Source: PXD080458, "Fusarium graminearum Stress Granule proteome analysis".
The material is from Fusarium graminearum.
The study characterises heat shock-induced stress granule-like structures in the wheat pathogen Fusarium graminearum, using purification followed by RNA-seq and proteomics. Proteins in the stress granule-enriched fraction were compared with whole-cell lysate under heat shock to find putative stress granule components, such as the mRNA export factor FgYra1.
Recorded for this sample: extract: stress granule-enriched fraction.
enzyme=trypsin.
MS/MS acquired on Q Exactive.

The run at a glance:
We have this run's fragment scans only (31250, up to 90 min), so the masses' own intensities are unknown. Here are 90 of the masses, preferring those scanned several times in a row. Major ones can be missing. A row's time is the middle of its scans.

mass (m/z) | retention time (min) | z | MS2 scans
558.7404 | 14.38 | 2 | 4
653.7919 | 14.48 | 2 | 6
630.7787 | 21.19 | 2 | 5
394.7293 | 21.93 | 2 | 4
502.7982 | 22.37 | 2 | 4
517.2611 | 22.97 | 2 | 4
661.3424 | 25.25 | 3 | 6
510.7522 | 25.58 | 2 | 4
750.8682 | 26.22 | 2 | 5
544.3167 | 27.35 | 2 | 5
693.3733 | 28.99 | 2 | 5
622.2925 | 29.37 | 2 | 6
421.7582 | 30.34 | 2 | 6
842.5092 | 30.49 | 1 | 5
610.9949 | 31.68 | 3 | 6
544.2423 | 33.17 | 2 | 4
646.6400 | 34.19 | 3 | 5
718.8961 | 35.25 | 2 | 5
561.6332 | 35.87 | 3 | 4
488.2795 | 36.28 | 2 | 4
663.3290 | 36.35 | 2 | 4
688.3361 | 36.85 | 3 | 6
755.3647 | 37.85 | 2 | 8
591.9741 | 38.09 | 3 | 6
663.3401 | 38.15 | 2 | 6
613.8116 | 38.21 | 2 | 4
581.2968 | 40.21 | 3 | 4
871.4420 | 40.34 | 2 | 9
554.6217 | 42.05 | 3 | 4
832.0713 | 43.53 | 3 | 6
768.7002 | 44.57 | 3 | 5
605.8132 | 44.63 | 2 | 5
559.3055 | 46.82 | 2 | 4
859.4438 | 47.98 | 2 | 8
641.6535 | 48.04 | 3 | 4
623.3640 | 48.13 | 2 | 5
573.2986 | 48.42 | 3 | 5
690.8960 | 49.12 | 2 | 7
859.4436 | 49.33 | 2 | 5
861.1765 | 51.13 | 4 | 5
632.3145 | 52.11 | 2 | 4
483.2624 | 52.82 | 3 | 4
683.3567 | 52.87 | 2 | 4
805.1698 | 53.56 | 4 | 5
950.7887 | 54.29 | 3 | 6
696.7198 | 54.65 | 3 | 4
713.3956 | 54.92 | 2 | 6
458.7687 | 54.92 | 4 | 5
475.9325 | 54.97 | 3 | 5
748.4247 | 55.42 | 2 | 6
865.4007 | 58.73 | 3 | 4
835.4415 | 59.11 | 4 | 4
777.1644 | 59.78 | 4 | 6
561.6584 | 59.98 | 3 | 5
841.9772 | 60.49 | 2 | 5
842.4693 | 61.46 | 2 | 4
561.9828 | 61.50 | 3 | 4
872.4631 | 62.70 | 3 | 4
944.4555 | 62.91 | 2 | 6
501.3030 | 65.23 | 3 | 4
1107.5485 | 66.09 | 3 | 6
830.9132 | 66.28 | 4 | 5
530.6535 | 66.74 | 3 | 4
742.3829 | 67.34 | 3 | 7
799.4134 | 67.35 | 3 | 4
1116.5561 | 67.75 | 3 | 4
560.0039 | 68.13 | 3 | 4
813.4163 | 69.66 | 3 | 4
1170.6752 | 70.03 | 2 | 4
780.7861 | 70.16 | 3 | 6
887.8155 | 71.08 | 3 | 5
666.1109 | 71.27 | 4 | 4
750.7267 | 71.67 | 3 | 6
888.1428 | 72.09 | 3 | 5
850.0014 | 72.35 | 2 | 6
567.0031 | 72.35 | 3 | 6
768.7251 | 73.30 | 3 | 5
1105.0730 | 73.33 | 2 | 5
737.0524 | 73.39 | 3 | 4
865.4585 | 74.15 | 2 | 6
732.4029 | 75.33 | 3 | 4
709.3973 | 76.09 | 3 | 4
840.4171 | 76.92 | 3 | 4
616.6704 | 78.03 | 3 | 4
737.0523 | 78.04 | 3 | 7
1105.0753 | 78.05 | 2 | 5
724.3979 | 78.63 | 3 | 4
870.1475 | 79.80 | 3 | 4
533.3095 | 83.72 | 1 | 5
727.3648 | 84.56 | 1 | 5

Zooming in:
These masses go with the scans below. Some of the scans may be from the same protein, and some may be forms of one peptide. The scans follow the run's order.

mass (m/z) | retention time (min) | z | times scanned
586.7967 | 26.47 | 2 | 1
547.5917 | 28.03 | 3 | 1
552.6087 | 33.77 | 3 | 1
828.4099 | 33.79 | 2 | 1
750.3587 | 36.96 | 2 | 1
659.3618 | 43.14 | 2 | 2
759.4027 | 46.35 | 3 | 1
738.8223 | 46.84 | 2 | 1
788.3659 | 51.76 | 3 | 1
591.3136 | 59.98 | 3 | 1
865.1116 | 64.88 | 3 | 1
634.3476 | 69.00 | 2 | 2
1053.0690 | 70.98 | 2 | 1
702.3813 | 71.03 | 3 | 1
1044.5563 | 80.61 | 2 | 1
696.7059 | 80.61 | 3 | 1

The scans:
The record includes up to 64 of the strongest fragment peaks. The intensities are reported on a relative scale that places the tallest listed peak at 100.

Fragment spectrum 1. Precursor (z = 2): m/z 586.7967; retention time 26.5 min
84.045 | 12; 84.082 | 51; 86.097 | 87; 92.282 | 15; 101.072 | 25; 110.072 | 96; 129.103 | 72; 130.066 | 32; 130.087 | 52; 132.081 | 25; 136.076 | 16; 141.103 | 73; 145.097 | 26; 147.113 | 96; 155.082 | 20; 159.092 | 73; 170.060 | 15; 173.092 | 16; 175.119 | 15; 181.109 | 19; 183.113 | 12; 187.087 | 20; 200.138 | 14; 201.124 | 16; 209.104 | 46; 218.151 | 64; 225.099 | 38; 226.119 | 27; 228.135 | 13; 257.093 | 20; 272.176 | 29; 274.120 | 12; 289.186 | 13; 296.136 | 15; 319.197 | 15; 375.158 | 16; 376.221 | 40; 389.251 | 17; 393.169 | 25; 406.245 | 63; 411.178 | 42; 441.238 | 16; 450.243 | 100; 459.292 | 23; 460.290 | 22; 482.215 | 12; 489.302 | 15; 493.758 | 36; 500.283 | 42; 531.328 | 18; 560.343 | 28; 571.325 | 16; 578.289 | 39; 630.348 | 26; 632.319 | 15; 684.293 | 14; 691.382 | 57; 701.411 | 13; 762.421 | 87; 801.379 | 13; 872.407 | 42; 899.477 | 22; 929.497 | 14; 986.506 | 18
Likeliest peptide: WSHAMAIGTAK (firm, 99%)
Fragment ions: 84.082 = imm. K-NH3 | 86.097 = imm. L/I | 110.072 = imm. H | 129.103 = y1-H2O | 130.087 = y1-NH3 | 145.097 = int TA-CO | 147.113 = y1 | 155.082 = int TA-H2O | 159.092 = imm. W | 173.092 = int TA | 181.109 = int HA-CO | 200.138 = y2-H2O | 201.124 = y2-NH3 | 209.104 = int HA | 218.151 = y2 | 225.099 = int SH | 274.120 = b2 | 296.136 = int SHA | 319.197 = y3 | 376.221 = y4 | 393.169 = b3-H2O | 411.178 = b3 | 441.238 = y9-H2O++ | 450.243 = y9++ | 482.215 = b4 | 489.302 = y5 | 493.758 = y10++ | 560.343 = y6 | 578.289 = precursor-NH3++ | 684.293 = b6 | 691.382 = y7 | 762.421 = y8 | 899.477 = y9 | 986.506 = y10

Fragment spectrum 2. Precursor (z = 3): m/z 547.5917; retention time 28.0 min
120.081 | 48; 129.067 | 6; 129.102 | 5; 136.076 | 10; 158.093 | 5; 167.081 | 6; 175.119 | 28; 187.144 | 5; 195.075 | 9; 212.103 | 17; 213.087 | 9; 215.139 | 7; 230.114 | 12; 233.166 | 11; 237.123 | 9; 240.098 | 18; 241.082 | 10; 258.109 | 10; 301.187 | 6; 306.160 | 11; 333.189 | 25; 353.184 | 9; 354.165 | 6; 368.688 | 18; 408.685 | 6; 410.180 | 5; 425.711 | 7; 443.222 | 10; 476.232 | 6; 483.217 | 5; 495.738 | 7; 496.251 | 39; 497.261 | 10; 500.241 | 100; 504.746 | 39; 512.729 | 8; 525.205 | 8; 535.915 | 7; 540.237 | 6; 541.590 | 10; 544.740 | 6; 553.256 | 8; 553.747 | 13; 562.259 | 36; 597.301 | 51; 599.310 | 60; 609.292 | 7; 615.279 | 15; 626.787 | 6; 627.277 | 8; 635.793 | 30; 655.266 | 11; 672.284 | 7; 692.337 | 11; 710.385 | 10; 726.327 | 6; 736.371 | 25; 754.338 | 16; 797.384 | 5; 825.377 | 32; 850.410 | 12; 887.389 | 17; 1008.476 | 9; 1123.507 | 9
Likeliest peptide: QELFDGTNHVGHMR (firm, 99%)
Fragment ions: 120.081 = imm. F | 158.093 = y1-NH3 | 175.119 = y1 | 230.114 = a2 | 240.098 = b2-H2O | 241.082 = b2-NH3 | 258.109 = b2 | 306.160 = y2 | 353.184 = b3-H2O | 354.165 = b3-NH3 | 368.688 = y6++ | 410.180 = int GTNH | 425.711 = y7++ | 443.222 = y3 | 476.232 = y8++ | 483.217 = y4-NH3 | 495.738 = y9-H2O++ | 500.241 = y4 | 504.746 = y9++ | 512.729 = b9-H2O++ | 541.590 = precursor-H2O+++ | 553.256 = y10-H2O++ | 553.747 = y10-NH3++ | 562.259 = y10++ | 599.310 = y5 | 615.279 = b5-H2O | 626.787 = y11-H2O++ | 627.277 = y11-NH3++ | 635.793 = y11++ | 692.337 = y12++ | 736.371 = y6 | 850.410 = y7 | 887.389 = b8-H2O | 1008.476 = y9 | 1123.507 = y10

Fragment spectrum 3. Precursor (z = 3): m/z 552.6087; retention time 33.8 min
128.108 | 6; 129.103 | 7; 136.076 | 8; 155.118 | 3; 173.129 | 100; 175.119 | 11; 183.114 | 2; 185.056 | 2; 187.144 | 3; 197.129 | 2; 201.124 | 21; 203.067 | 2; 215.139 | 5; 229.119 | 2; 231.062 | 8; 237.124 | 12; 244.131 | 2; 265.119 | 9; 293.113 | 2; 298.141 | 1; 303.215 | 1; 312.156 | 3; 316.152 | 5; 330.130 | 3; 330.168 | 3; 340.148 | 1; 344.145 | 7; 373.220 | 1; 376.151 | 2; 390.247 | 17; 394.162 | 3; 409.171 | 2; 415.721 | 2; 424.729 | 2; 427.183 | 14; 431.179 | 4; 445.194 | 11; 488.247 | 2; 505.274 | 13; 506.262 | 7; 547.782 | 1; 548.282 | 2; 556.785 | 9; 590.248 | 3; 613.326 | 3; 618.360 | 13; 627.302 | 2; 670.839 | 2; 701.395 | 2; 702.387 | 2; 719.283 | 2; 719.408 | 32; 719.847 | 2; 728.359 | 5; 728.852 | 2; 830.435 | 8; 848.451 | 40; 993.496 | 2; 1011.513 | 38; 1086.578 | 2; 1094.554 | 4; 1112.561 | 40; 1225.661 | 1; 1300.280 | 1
Likeliest peptide: TVDDITYETLDSKR (firm, 99%)
Fragment ions: 136.076 = imm. Y | 173.129 = a2 | 175.119 = y1 | 183.114 = b2-H2O | 185.056 = int DS-H2O | 187.144 = int IT-CO | 197.129 = int IT-H2O | 201.124 = b2 | 203.067 = int DS | 215.139 = int IT | 229.119 = int DI | 231.062 = int DD | 237.124 = int TY-CO | 265.119 = int TY | 293.113 = int YE | 298.141 = b3-H2O | 303.215 = y2 | 312.156 = int DIT-H2O | 316.152 = b3 | 330.130 = int VDD | 330.168 = int DIT | 344.145 = int DDI | 373.220 = y3-NH3 | 376.151 = int TYE-H2O | 390.247 = y3 | 394.162 = int TYE | 415.721 = y7-H2O++ | 424.729 = y7++ | 431.179 = b4 | 445.194 = int DDIT | 488.247 = y4-NH3 | 505.274 = y4 | 506.262 = y8++ | 547.782 = y9-H2O++ | 548.282 = y9-H2O++ isotope | 556.785 = y9++ | 613.326 = y10++ | 618.360 = y5 | 627.302 = b6-H2O | 670.839 = y11++ | 701.395 = y6-H2O | 702.387 = y6-NH3 | 719.408 = y6 | 719.847 = y12-NH3++ | 728.359 = y12++ | 830.435 = y7-H2O | 848.451 = y7 | 993.496 = y8-H2O | 1011.513 = y8 | 1094.554 = y9-H2O | 1112.561 = y9

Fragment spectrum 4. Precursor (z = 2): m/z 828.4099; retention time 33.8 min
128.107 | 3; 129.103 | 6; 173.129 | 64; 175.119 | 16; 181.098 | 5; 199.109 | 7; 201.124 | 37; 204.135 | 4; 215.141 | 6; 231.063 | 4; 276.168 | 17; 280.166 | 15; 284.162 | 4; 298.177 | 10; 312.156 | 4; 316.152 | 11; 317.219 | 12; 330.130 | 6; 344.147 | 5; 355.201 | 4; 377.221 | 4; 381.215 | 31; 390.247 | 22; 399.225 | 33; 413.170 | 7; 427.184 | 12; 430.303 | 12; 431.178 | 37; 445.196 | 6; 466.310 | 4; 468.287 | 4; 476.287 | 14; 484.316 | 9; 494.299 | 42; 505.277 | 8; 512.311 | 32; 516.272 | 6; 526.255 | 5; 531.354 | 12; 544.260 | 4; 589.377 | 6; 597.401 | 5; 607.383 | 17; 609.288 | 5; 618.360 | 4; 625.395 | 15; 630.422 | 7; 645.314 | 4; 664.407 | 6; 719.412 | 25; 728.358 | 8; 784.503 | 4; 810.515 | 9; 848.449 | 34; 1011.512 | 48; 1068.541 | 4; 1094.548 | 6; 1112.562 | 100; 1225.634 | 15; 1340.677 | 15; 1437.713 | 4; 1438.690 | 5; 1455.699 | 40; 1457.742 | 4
The same neutral mass as scan 3, in a different charge state and at about the same time. Shared peaks include that scan's y3, y4, y5, y6, y7, y8, y9 and y12++.
Likeliest peptide: TVDDITYETLDSKR (firm, 99%)
Fragment ions: 173.129 = a2 | 175.119 = y1 | 201.124 = b2 | 215.141 = int IT | 231.063 = int DD | 316.152 = b3 | 330.130 = int VDD | 344.147 = int DDI | 390.247 = y3 | 413.170 = b4-H2O | 431.178 = b4 | 445.196 = int DDIT | 505.277 = y4 | 526.255 = b5-H2O | 544.260 = b5 | 618.360 = y5 | 645.314 = b6 | 719.412 = y6 | 728.358 = y12++ | 848.449 = y7 | 1011.512 = y8 | 1094.548 = y9-H2O | 1112.562 = y9 | 1225.634 = y10 | 1340.677 = y11 | 1438.690 = y12-NH3 | 1455.699 = y12

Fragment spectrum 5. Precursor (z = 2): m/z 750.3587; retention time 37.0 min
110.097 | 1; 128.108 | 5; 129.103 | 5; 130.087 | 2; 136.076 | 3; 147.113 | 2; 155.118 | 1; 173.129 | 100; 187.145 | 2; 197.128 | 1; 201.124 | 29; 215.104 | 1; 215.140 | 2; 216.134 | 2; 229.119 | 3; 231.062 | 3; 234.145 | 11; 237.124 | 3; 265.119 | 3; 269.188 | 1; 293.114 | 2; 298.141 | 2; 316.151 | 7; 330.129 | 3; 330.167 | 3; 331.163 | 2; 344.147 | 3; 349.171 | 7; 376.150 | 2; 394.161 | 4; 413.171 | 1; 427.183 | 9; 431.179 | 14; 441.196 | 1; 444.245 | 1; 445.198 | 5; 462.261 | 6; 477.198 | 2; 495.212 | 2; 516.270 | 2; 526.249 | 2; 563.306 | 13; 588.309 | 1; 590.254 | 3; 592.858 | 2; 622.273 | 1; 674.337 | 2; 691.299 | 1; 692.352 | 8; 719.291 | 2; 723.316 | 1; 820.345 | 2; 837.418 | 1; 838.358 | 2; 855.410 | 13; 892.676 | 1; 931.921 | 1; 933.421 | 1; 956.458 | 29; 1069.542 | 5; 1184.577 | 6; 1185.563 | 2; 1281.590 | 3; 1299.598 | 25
Compared with scan 3, the neutral mass is about 156.10 Da lighter. Recurring here: scan 3's b2, b3 and b4. Shifted by that mass: that scan's y2 to 147.113 (y1 here), y3 to 234.145 (y2 here), y4 to 349.171 (y3 here), y5 to 462.261 (y4 here), y6 to 563.306 (y5 here).
Likeliest peptide: TVDDITYETLDSK (firm, 99%)
Fragment ions: 129.103 = y1-H2O | 130.087 = y1-NH3 | 136.076 = imm. Y | 147.113 = y1 | 173.129 = a2 | 187.145 = int IT-CO | 197.128 = int IT-H2O | 201.124 = b2 | 215.104 = int VD | 215.140 = int IT | 216.134 = y2-H2O | 229.119 = int DI | 231.062 = int DD | 234.145 = y2 | 237.124 = int TY-CO | 265.119 = int TY | 293.114 = int YE | 298.141 = b3-H2O | 316.151 = b3 | 330.129 = int VDD | 330.167 = int DIT | 331.163 = y3-H2O | 344.147 = int DDI | 349.171 = y3 | 376.150 = int TYE-H2O | 394.161 = int TYE | 413.171 = b4-H2O | 431.179 = b4 | 444.245 = y4-H2O | 445.198 = int DDIT | 462.261 = y4 | 495.212 = int TYET | 526.249 = b5-H2O | 563.306 = y5 | 674.337 = y6-H2O | 692.352 = y6 | 855.410 = y7 | 956.458 = y8 | 1069.542 = y9 | 1184.577 = y10 | 1281.590 = y11-H2O | 1299.598 = y11

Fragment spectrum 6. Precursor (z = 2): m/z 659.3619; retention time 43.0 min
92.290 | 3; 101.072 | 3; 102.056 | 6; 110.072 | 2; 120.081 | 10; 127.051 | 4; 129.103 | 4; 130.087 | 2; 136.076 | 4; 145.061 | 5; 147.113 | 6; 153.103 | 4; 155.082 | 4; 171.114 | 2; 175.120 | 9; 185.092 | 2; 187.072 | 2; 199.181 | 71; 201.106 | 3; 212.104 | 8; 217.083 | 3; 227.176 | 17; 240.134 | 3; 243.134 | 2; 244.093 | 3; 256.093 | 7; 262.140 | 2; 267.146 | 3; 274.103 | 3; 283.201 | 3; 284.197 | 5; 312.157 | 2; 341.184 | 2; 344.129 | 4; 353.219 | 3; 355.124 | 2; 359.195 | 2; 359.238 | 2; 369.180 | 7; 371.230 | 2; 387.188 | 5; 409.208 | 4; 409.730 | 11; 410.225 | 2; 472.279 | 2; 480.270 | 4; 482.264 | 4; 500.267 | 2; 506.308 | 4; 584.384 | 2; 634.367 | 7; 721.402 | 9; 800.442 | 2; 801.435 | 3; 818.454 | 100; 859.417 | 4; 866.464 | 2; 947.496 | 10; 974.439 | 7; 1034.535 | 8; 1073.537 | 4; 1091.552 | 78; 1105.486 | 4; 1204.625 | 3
Likeliest peptide: LIGSEPSGAFALR (firm, 99%)
Fragment ions: 102.056 = imm. E | 120.081 = imm. F | 127.051 = int GS-H2O | 145.061 = int GS | 171.114 = int IG | 175.120 = y1 | 185.092 = int PS | 199.181 = a2 | 217.083 = int SE | 227.176 = b2 | 256.093 = int GSE-H2O | 274.103 = int GSE | 284.197 = b3 | 353.219 = b4-H2O | 359.238 = y3 | 371.230 = b4 | 387.188 = int IGSE | 409.730 = y8++ | 472.279 = a5 | 482.264 = b5-H2O | 500.267 = b5 | 506.308 = y4 | 634.367 = y6 | 721.402 = y7 | 800.442 = y8-H2O | 801.435 = y8-NH3 | 818.454 = y8 | 947.496 = y9 | 1034.535 = y10 | 1073.537 = y11-H2O | 1091.552 = y11 | 1204.625 = y12

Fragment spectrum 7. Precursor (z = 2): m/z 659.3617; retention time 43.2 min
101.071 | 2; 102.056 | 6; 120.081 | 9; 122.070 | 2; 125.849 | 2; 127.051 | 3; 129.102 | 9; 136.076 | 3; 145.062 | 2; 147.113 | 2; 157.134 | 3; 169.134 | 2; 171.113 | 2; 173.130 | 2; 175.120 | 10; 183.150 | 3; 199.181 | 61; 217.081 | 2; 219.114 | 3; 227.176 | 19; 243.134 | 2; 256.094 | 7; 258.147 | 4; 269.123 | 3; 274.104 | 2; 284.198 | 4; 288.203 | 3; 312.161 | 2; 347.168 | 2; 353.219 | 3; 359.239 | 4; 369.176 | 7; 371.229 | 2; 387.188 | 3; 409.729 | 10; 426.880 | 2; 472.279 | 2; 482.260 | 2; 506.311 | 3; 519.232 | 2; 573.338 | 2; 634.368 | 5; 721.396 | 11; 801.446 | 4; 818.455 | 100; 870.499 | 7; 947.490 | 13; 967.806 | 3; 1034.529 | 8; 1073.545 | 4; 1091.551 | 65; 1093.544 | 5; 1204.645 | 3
Same precursor as scan 6 and at about the same time. The peaks in common include scan 6's y6, y7, y8, y8++, y9, y10, y11 and y12.
Likeliest peptide: LIGSEPSGAFALR (firm, 99%)
Fragment ions: 102.056 = imm. E | 120.081 = imm. F | 127.051 = int GS-H2O | 145.062 = int GS | 171.113 = int IG | 175.120 = y1 | 199.181 = a2 | 217.081 = int SE | 219.114 = int AF | 227.176 = b2 | 256.094 = int GSE-H2O | 258.147 = int IGS | 274.104 = int GSE | 284.198 = b3 | 288.203 = y2 | 353.219 = b4-H2O | 359.239 = y3 | 371.229 = b4 | 387.188 = int IGSE | 409.729 = y8++ | 482.260 = b5-H2O | 506.311 = y4 | 634.368 = y6 | 721.396 = y7 | 818.455 = y8 | 947.490 = y9 | 1034.529 = y10 | 1073.545 = y11-H2O | 1091.551 = y11 | 1204.645 = y12

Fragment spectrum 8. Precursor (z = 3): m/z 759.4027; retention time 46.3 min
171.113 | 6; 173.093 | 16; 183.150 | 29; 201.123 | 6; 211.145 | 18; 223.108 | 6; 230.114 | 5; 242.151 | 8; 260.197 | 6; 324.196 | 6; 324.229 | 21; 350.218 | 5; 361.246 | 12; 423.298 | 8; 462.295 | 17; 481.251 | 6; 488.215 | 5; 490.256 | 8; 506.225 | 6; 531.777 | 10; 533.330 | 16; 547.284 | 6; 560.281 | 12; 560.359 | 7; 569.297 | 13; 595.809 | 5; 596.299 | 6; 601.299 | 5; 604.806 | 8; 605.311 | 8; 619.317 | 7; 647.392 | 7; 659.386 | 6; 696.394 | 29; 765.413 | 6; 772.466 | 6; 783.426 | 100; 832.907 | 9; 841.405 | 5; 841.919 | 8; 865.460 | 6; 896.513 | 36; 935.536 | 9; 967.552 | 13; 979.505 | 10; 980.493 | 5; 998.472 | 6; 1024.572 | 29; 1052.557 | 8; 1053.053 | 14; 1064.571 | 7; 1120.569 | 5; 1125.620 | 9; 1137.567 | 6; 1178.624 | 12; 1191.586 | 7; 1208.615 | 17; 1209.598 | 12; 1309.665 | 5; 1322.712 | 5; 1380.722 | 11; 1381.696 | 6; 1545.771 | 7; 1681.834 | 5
Likeliest peptide: TAPILVHSMSNTGAISYATTLK (firm, 99%)
Fragment ions: 173.093 = b2 | 183.150 = int PI-CO | 201.123 = int IS | 211.145 = int PI | 230.114 = int TGA | 242.151 = a3 | 260.197 = y2 | 324.229 = int PIL | 350.218 = int LVH | 361.246 = y3 | 423.298 = int PILV | 462.295 = y4 | 533.330 = y5 | 560.359 = int PILVH | 647.392 = int PILVHS | 696.394 = y6 | 765.413 = y7-H2O | 783.426 = y7 | 832.907 = y16-NH3++ | 896.513 = y8 | 967.552 = y9 | 1024.572 = y10 | 1052.557 = y20++ | 1053.053 = y20++ isotope | 1125.620 = y11 | 1309.665 = b13 | 1681.834 = y16

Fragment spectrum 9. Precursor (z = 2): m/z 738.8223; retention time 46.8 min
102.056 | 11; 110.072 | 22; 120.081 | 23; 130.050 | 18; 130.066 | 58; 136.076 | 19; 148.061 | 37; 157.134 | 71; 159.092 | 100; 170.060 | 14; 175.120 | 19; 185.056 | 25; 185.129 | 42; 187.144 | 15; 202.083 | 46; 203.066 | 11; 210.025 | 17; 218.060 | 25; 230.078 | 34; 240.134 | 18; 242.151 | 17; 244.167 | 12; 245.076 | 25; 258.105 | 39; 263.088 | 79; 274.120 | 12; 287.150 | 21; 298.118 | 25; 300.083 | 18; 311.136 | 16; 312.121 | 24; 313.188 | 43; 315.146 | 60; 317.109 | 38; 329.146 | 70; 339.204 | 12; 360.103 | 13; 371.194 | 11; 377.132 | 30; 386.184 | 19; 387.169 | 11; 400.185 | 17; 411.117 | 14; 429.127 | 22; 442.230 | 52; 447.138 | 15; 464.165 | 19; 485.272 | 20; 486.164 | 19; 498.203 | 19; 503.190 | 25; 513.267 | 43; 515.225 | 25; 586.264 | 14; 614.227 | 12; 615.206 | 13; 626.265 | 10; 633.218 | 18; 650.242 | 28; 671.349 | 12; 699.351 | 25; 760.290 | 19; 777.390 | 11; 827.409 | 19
Likeliest peptide: AIQEAWQWSNDE (firm, 99%)
Fragment ions: 102.056 = imm. E | 130.050 = y1-H2O | 148.061 = y1 | 157.134 = a2 | 159.092 = imm. W | 185.129 = b2 | 202.083 = int SN | 230.078 = int ND | 242.151 = int IQ | 245.076 = y2-H2O | 263.088 = y2 | 274.120 = int WS | 287.150 = int WQ-CO | 311.136 = int QEA-H2O | 313.188 = b3 | 315.146 = int WQ | 317.109 = int SND | 329.146 = int QEA | 360.103 = y3-NH3 | 371.194 = int IQE | 377.132 = y3 | 386.184 = int AWQ | 387.169 = int EAW | 442.230 = b4 | 447.138 = y4-NH3 | 464.165 = y4 | 485.272 = a5 | 503.190 = int WSND | 513.267 = b5 | 515.225 = int QEAW | 633.218 = y5-NH3 | 650.242 = y5 | 671.349 = a6 | 699.351 = b6 | 760.290 = y6-H2O | 827.409 = b7

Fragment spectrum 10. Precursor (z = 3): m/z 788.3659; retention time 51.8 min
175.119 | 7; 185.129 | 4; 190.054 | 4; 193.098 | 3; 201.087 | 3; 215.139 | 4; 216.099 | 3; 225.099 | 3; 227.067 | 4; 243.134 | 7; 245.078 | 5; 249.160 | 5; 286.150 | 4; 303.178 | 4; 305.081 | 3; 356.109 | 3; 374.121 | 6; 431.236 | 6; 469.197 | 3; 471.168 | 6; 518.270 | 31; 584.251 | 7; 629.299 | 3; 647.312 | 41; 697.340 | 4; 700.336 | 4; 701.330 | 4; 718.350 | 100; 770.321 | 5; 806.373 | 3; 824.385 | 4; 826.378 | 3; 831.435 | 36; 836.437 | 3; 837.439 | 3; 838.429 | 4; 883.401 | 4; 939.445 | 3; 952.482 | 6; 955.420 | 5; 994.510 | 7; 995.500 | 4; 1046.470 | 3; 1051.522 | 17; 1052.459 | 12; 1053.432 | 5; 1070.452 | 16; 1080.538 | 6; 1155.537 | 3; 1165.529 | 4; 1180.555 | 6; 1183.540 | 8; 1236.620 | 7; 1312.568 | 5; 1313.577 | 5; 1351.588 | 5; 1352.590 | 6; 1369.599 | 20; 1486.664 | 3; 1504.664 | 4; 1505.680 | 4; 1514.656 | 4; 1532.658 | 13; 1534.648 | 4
Likeliest peptide: EDEIISHMDIEGYIAESQQR (firm, 99%)
Fragment ions: 175.119 = y1 | 185.129 = int IA | 201.087 = int AE | 215.139 = int EI-CO | 216.099 = int SQ | 225.099 = int SH | 227.067 = b2-H2O | 243.134 = int EI | 245.078 = b2 | 286.150 = y2-NH3 | 303.178 = y2 | 356.109 = b3-H2O | 374.121 = b3 | 431.236 = y3 | 469.197 = b4-H2O | 471.168 = int SHMD | 518.270 = y4 | 629.299 = y5-H2O | 647.312 = y5 | 700.336 = y6-H2O | 701.330 = y6-NH3 | 718.350 = y6 | 806.373 = b7-H2O | 824.385 = b7 | 831.435 = y7 | 955.420 = b8 | 994.510 = y8 | 995.500 = y17++ | 1051.522 = y9 | 1070.452 = b9 | 1155.537 = a10 | 1165.529 = b10-H2O | 1180.555 = y10 | 1183.540 = b10 | 1312.568 = b11 | 1313.577 = b11 isotope | 1351.588 = b12-H2O | 1352.590 = b12-H2O isotope | 1369.599 = b12 | 1504.664 = a13 | 1505.680 = a13 isotope | 1514.656 = b13-H2O | 1532.658 = b13

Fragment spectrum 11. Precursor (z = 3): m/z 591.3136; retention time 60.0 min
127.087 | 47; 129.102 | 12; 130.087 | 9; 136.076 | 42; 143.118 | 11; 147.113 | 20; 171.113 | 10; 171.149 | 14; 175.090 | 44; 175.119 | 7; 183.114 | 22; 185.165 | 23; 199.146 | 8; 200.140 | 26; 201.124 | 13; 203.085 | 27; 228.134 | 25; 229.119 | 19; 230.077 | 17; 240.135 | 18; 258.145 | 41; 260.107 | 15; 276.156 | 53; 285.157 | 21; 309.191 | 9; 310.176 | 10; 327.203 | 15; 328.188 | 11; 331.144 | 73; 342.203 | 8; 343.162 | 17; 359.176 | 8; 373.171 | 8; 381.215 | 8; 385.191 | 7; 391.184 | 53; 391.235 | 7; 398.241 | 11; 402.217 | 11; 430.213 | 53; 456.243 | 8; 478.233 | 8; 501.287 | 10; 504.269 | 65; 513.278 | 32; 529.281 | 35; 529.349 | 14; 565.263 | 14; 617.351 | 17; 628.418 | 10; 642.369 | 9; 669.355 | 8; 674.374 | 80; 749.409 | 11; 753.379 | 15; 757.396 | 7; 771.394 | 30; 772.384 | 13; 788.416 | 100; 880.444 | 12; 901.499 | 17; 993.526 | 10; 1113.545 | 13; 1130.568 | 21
Likeliest peptide: AMQVVIDNLNGLLDEK (firm, 99%)
Fragment ions: 129.102 = y1-H2O | 130.087 = y1-NH3 | 143.118 = int GL-CO | 147.113 = y1 | 171.113 = int GL | 171.149 = int VV-CO | 175.090 = a2 | 199.146 = int VV | 200.140 = int QV-CO | 201.124 = int ID-CO | 203.085 = b2 | 228.134 = int QV | 229.119 = int ID | 230.077 = int DN | 258.145 = y2-H2O | 260.107 = int MQ | 276.156 = y2 | 285.157 = int LNG | 327.203 = int QVV | 328.188 = int VID | 331.144 = b3 | 342.203 = int LLD | 343.162 = int IDN | 359.176 = int MQV | 373.171 = y3-H2O | 391.184 = y3 | 398.241 = int LNGL | 402.217 = a4 | 430.213 = b4 | 456.243 = int IDNL | 501.287 = a5 | 504.269 = y4 | 529.281 = b5 | 617.351 = y5 | 642.369 = b6 | 674.374 = y6 | 757.396 = b7 | 771.394 = y7-NH3 | 788.416 = y7 | 901.499 = y8 | 1113.545 = y10-NH3 | 1130.568 = y10

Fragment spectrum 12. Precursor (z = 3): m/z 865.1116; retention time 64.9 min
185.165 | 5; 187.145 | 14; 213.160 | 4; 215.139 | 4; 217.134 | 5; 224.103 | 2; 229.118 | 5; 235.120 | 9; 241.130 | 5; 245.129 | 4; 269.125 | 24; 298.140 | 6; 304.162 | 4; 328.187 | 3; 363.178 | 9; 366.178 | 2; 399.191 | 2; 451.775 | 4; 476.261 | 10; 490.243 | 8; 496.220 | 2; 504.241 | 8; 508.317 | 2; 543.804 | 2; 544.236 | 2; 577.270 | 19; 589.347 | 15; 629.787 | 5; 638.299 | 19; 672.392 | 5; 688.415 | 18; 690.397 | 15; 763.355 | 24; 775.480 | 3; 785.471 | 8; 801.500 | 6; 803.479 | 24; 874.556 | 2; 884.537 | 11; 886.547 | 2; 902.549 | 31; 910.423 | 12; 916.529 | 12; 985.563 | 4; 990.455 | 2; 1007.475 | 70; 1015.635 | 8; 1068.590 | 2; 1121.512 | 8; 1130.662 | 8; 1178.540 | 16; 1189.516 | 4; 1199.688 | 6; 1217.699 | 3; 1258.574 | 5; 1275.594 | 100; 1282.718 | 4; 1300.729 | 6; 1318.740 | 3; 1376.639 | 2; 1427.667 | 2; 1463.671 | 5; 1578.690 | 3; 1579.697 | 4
Likeliest peptide: TLPHQLLVLDSTPGNPFWSWER (firm, 99%)
Fragment ions: 185.165 = int LV-CO | 187.145 = a2 | 213.160 = int LV | 215.139 = b2 | 217.134 = int PF-CO | 229.118 = int LD | 235.120 = int PH | 245.129 = int PF | 269.125 = int PGN | 304.162 = y2 | 328.187 = int VLD | 363.178 = int PHQ | 366.178 = int PGNP | 451.775 = b8++ | 476.261 = int LPHQ | 490.243 = y3 | 504.241 = y7++ | 508.317 = b9++ | 577.270 = y4 | 589.347 = int PHQLL | 629.787 = y10-NH3++ | 638.299 = y10++ | 688.415 = int PHQLLV | 690.397 = b6 | 763.355 = y5 | 775.480 = a7 | 785.471 = b7-H2O | 803.479 = b7 | 874.556 = a8 | 884.537 = b8-H2O | 902.549 = b8 | 910.423 = y6 | 990.455 = y7-NH3 | 1007.475 = y7 | 1015.635 = b9 | 1121.512 = y8 | 1130.662 = b10 | 1178.540 = y9 | 1199.688 = b11-H2O | 1217.699 = b11 | 1258.574 = y10-NH3 | 1275.594 = y10 | 1300.729 = b12-H2O | 1318.740 = b12 | 1376.639 = y11 | 1463.671 = y12 | 1578.690 = y13 | 1579.697 = y13 isotope

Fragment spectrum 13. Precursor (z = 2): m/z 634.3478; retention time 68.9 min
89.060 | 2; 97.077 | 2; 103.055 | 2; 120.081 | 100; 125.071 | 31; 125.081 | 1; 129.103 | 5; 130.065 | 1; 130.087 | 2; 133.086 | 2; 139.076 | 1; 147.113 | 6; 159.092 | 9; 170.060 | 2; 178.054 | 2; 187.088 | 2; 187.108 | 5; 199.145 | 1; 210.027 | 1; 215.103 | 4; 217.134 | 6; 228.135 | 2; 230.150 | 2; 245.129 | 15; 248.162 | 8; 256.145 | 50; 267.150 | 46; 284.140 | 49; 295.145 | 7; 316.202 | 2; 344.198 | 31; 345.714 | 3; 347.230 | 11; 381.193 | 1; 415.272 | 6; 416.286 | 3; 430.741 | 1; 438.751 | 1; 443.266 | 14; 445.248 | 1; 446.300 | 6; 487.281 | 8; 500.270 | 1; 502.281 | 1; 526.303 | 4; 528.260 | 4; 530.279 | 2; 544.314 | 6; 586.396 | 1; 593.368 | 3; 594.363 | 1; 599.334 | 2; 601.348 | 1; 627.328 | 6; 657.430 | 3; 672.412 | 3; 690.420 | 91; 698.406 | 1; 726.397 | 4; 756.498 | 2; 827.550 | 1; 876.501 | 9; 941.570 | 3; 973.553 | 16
Likeliest peptide: FFPWPFVVTK (firm, 99%)
Fragment ions: 120.081 = imm. F | 129.103 = y1-H2O | 130.087 = y1-NH3 | 147.113 = y1 | 159.092 = imm. W | 199.145 = int VV | 217.134 = int FP-CO | 230.150 = y2-H2O | 245.129 = int FP | 248.162 = y2 | 256.145 = int PW-CO | 267.150 = a2 | 284.140 = int PW | 295.145 = b2 | 344.198 = int PFV | 345.714 = y6++ | 347.230 = y3 | 381.193 = int PWP | 438.751 = y7++ | 443.266 = int PFVV | 446.300 = y4 | 487.281 = y8++ | 528.260 = int FPWP | 530.279 = int WPFV | 544.314 = int PFVVT | 593.368 = y5 | 627.328 = int PWPFV | 672.412 = y6-H2O | 690.420 = y6 | 726.397 = int PWPFVV | 876.501 = y7 | 973.553 = y8

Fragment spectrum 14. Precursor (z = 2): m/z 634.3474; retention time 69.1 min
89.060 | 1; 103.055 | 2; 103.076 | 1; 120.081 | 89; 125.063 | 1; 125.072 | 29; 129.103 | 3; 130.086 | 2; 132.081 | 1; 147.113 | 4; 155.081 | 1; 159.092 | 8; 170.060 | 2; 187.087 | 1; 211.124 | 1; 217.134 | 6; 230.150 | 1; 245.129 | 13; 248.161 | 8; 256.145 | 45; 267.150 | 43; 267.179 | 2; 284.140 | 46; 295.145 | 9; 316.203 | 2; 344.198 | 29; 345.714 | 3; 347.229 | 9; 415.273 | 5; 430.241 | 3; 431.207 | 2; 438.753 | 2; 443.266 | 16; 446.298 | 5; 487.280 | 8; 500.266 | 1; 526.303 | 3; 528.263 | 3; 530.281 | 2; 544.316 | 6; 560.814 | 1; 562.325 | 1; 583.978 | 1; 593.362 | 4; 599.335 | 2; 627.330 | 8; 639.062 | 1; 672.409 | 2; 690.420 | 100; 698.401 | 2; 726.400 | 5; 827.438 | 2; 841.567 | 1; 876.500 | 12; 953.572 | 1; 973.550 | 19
The same precursor as scan 13 and at about the same time. Recurring here: scan 13's y4, y5, y6, y6++, y7, y7++, y8 and y8++.
Likeliest peptide: FFPWPFVVTK (firm, 99%)
Fragment ions: 120.081 = imm. F | 129.103 = y1-H2O | 130.086 = y1-NH3 | 147.113 = y1 | 159.092 = imm. W | 217.134 = int FP-CO | 230.150 = y2-H2O | 245.129 = int FP | 248.161 = y2 | 256.145 = int PW-CO | 267.150 = a2 | 284.140 = int PW | 295.145 = b2 | 344.198 = int PFV | 345.714 = y6++ | 347.229 = y3 | 430.241 = y7-NH3++ | 431.207 = int FPW | 438.753 = y7++ | 443.266 = int PFVV | 446.298 = y4 | 487.280 = y8++ | 528.263 = int FPWP | 530.281 = int WPFV | 544.316 = int PFVVT | 560.814 = y9++ | 593.362 = y5 | 627.330 = int PWPFV | 672.409 = y6-H2O | 690.420 = y6 | 726.400 = int PWPFVV | 876.500 = y7 | 973.550 = y8

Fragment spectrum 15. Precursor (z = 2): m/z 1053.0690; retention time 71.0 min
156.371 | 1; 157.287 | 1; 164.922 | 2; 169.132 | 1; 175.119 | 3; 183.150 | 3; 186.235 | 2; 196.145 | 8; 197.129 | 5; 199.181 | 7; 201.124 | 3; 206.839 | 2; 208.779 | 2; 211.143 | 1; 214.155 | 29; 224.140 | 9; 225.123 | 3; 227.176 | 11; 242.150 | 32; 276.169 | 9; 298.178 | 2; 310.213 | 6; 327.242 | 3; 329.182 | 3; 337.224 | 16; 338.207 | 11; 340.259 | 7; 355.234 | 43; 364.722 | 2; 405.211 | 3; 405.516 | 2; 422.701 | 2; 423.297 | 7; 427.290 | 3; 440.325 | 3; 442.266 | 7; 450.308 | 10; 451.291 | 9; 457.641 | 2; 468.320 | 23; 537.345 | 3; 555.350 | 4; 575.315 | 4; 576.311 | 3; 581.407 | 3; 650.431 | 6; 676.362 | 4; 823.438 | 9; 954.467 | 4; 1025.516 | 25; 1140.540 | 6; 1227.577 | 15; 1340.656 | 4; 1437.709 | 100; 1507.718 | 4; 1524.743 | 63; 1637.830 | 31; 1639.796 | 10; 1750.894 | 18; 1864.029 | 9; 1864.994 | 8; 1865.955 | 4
Likeliest peptide: QIIILSPISDAMFTGLETR (firm, 99%)
Fragment ions: 175.119 = y1 | 199.181 = int II-CO | 201.124 = int LS | 214.155 = a2 | 224.140 = b2-H2O | 225.123 = b2-NH3 | 227.176 = int II | 242.150 = b2 | 276.169 = y2 | 298.178 = int LSP | 327.242 = a3 | 337.224 = b3-H2O | 338.207 = b3-NH3 | 340.259 = int III | 355.234 = b3 | 405.211 = y3 | 427.290 = int IILS | 440.325 = a4 | 450.308 = b4-H2O | 451.291 = b4-NH3 | 468.320 = b4 | 575.315 = y5 | 581.407 = b5 | 650.431 = b6-H2O | 676.362 = y6 | 823.438 = y7 | 954.467 = y8 | 1025.516 = y9 | 1140.540 = y10 | 1227.577 = y11 | 1340.656 = y12 | 1437.709 = y13 | 1507.718 = y14-NH3 | 1524.743 = y14 | 1637.830 = y15 | 1750.894 = y16

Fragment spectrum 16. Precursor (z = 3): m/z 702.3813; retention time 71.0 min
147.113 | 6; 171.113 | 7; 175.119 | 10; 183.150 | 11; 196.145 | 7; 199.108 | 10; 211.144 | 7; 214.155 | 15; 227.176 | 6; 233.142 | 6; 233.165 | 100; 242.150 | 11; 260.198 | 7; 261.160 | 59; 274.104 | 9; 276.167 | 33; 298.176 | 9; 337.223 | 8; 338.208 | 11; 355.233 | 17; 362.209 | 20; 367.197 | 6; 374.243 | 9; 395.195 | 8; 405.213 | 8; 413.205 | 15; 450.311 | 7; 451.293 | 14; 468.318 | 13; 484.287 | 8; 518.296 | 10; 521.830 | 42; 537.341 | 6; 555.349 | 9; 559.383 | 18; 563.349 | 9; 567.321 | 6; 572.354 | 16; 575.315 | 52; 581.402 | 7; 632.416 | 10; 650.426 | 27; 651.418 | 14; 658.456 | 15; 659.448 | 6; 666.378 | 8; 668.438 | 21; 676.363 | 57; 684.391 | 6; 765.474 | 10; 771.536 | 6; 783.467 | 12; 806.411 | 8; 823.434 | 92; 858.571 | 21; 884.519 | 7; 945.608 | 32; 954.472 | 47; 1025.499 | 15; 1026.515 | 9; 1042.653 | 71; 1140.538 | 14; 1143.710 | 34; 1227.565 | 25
Same neutral mass as scan 15, at another charge and at about the same time. The peaks in common include that scan's y3, y5, y6, y7, y8, y9, y10 and y11.
Likeliest peptide: QIIILSPISDAMFTGLETR (firm, 99%)
Fragment ions: 171.113 = int GL | 175.119 = y1 | 183.150 = int PI-CO | 211.144 = int PI | 214.155 = a2 | 227.176 = int II | 242.150 = b2 | 274.104 = int SDA | 276.167 = y2 | 298.176 = int LSP | 337.223 = b3-H2O | 338.208 = b3-NH3 | 355.233 = b3 | 405.213 = y3 | 413.205 = int PISD | 450.311 = b4-H2O | 451.293 = b4-NH3 | 468.318 = b4 | 518.296 = y4 | 575.315 = y5 | 581.402 = b5 | 650.426 = b6-H2O | 668.438 = b6 | 676.363 = y6 | 806.411 = y7-NH3 | 823.434 = y7 | 954.472 = y8 | 1025.499 = y9 | 1140.538 = y10 | 1227.565 = y11
Likely also present: FITPSSLVSLVIK, 2+, precursor 702.43. Ions: 147.113 = y1 | 260.198 = y2 | 261.160 = b2 | 362.209 = b3 | 559.383 = y5 | 771.536 = y7 | 858.571 = y8 | 1042.653 = y10

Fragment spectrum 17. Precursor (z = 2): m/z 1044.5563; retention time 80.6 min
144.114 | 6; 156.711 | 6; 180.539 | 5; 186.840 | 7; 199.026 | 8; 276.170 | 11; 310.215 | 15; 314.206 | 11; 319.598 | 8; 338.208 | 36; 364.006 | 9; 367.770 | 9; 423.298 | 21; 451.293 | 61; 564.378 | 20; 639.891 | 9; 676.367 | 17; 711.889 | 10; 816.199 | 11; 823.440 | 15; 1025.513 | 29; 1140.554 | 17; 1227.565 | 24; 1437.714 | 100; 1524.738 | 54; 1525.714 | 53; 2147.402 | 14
Relative to scan 16, this peptide measures about 17.02 Da lighter. Recurring here: that scan's y2, y6, y7, y9, y10 and y11. Moved by the same mass: that scan's b3 to 338.208, b4 to 451.293, b5 to 564.378.
Likeliest peptide: [Gln->pyro-Glu]-QIIILSPISDAMFTGLETR (firm, 99%)
Fragment ions: 276.170 = y2 | 310.215 = a3 | 314.206 = int ILS | 338.208 = b3 | 423.298 = a4 | 451.293 = b4 | 564.378 = b5 | 676.367 = y6 | 823.440 = y7 | 1025.513 = y9 | 1140.554 = y10 | 1227.565 = y11 | 1437.714 = y13 | 1524.738 = y14

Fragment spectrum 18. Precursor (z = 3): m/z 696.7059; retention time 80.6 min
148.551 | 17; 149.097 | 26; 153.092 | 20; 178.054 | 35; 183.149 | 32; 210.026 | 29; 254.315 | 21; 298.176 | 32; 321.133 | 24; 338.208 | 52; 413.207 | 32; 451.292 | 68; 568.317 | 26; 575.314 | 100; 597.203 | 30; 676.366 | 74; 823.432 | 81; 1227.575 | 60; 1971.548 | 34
The same neutral mass as scan 17, in a different charge state and at about the same time. Shared peaks include scan 17's b3, b4, y6, y7 and y11.
Likeliest peptide: [Gln->pyro-Glu]-QIIILSPISDAMFTGLETR (good, 90%)
Fragment ions: 298.176 = int LSP | 338.208 = b3 | 413.207 = int PISD | 451.292 = b4 | 575.314 = y5 | 676.366 = y6 | 823.432 = y7 | 1227.575 = y11

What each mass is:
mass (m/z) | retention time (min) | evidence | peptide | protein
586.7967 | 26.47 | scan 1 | WSHAMAIGTAK | Uncharacterized protein (A0A8H3Q1S5)
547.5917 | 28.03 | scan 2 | QELFDGTNHVGHMR | Uncharacterized protein (A0A8H3Q1S5)
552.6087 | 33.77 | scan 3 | TVDDITYETLDSKR | Uncharacterized protein (A0A8H3Q1S5)
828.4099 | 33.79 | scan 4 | TVDDITYETLDSKR | Uncharacterized protein (A0A8H3Q1S5)
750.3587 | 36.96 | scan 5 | TVDDITYETLDSK | Uncharacterized protein (A0A8H3Q1S5)
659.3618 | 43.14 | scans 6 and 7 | LIGSEPSGAFALR | Uncharacterized protein (A0A8H3Q1S5)
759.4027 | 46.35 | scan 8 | TAPILVHSMSNTGAISYATTLK | Uncharacterized protein (A0A8H3Q1S5)
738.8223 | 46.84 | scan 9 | AIQEAWQWSNDE | Uncharacterized protein (A0A8H3Q1S5)
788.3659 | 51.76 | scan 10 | EDEIISHMDIEGYIAESQQR | Uncharacterized protein (A0A8H3Q1S5)
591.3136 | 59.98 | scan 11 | AMQVVIDNLNGLLDEK | Uncharacterized protein (A0A8H3Q1S5)
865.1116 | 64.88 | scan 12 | TLPHQLLVLDSTPGNPFWSWER | Uncharacterized protein (A0A8H3Q1S5)
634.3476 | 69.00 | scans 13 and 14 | FFPWPFVVTK | Uncharacterized protein (A0A8H3Q1S5)
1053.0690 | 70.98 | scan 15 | QIIILSPISDAMFTGLETR | Uncharacterized protein (A0A8H3Q1S5)
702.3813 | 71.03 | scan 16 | QIIILSPISDAMFTGLETR | Uncharacterized protein (A0A8H3Q1S5)
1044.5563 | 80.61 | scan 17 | [Gln->pyro-Glu]-QIIILSPISDAMFTGLETR | Uncharacterized protein (A0A8H3Q1S5)
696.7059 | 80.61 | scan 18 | [Gln->pyro-Glu]-QIIILSPISDAMFTGLETR | Uncharacterized protein (A0A8H3Q1S5)

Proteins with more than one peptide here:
- Scans 1, 2, 3, 4, 5, 6, 7, 8, 9, 10, 11, 12, 13, 14, 15, 16, 17 and 18: 12 peptides of Uncharacterized protein (MDCFG202_LOCUS449482, A0A8H3Q1S5, Gibberella zeae). These scans cover residues 66-84, 87-124, 133-154, 158-178, 194-220, 227-246, 252-265 and 274-285 of its 285 residues.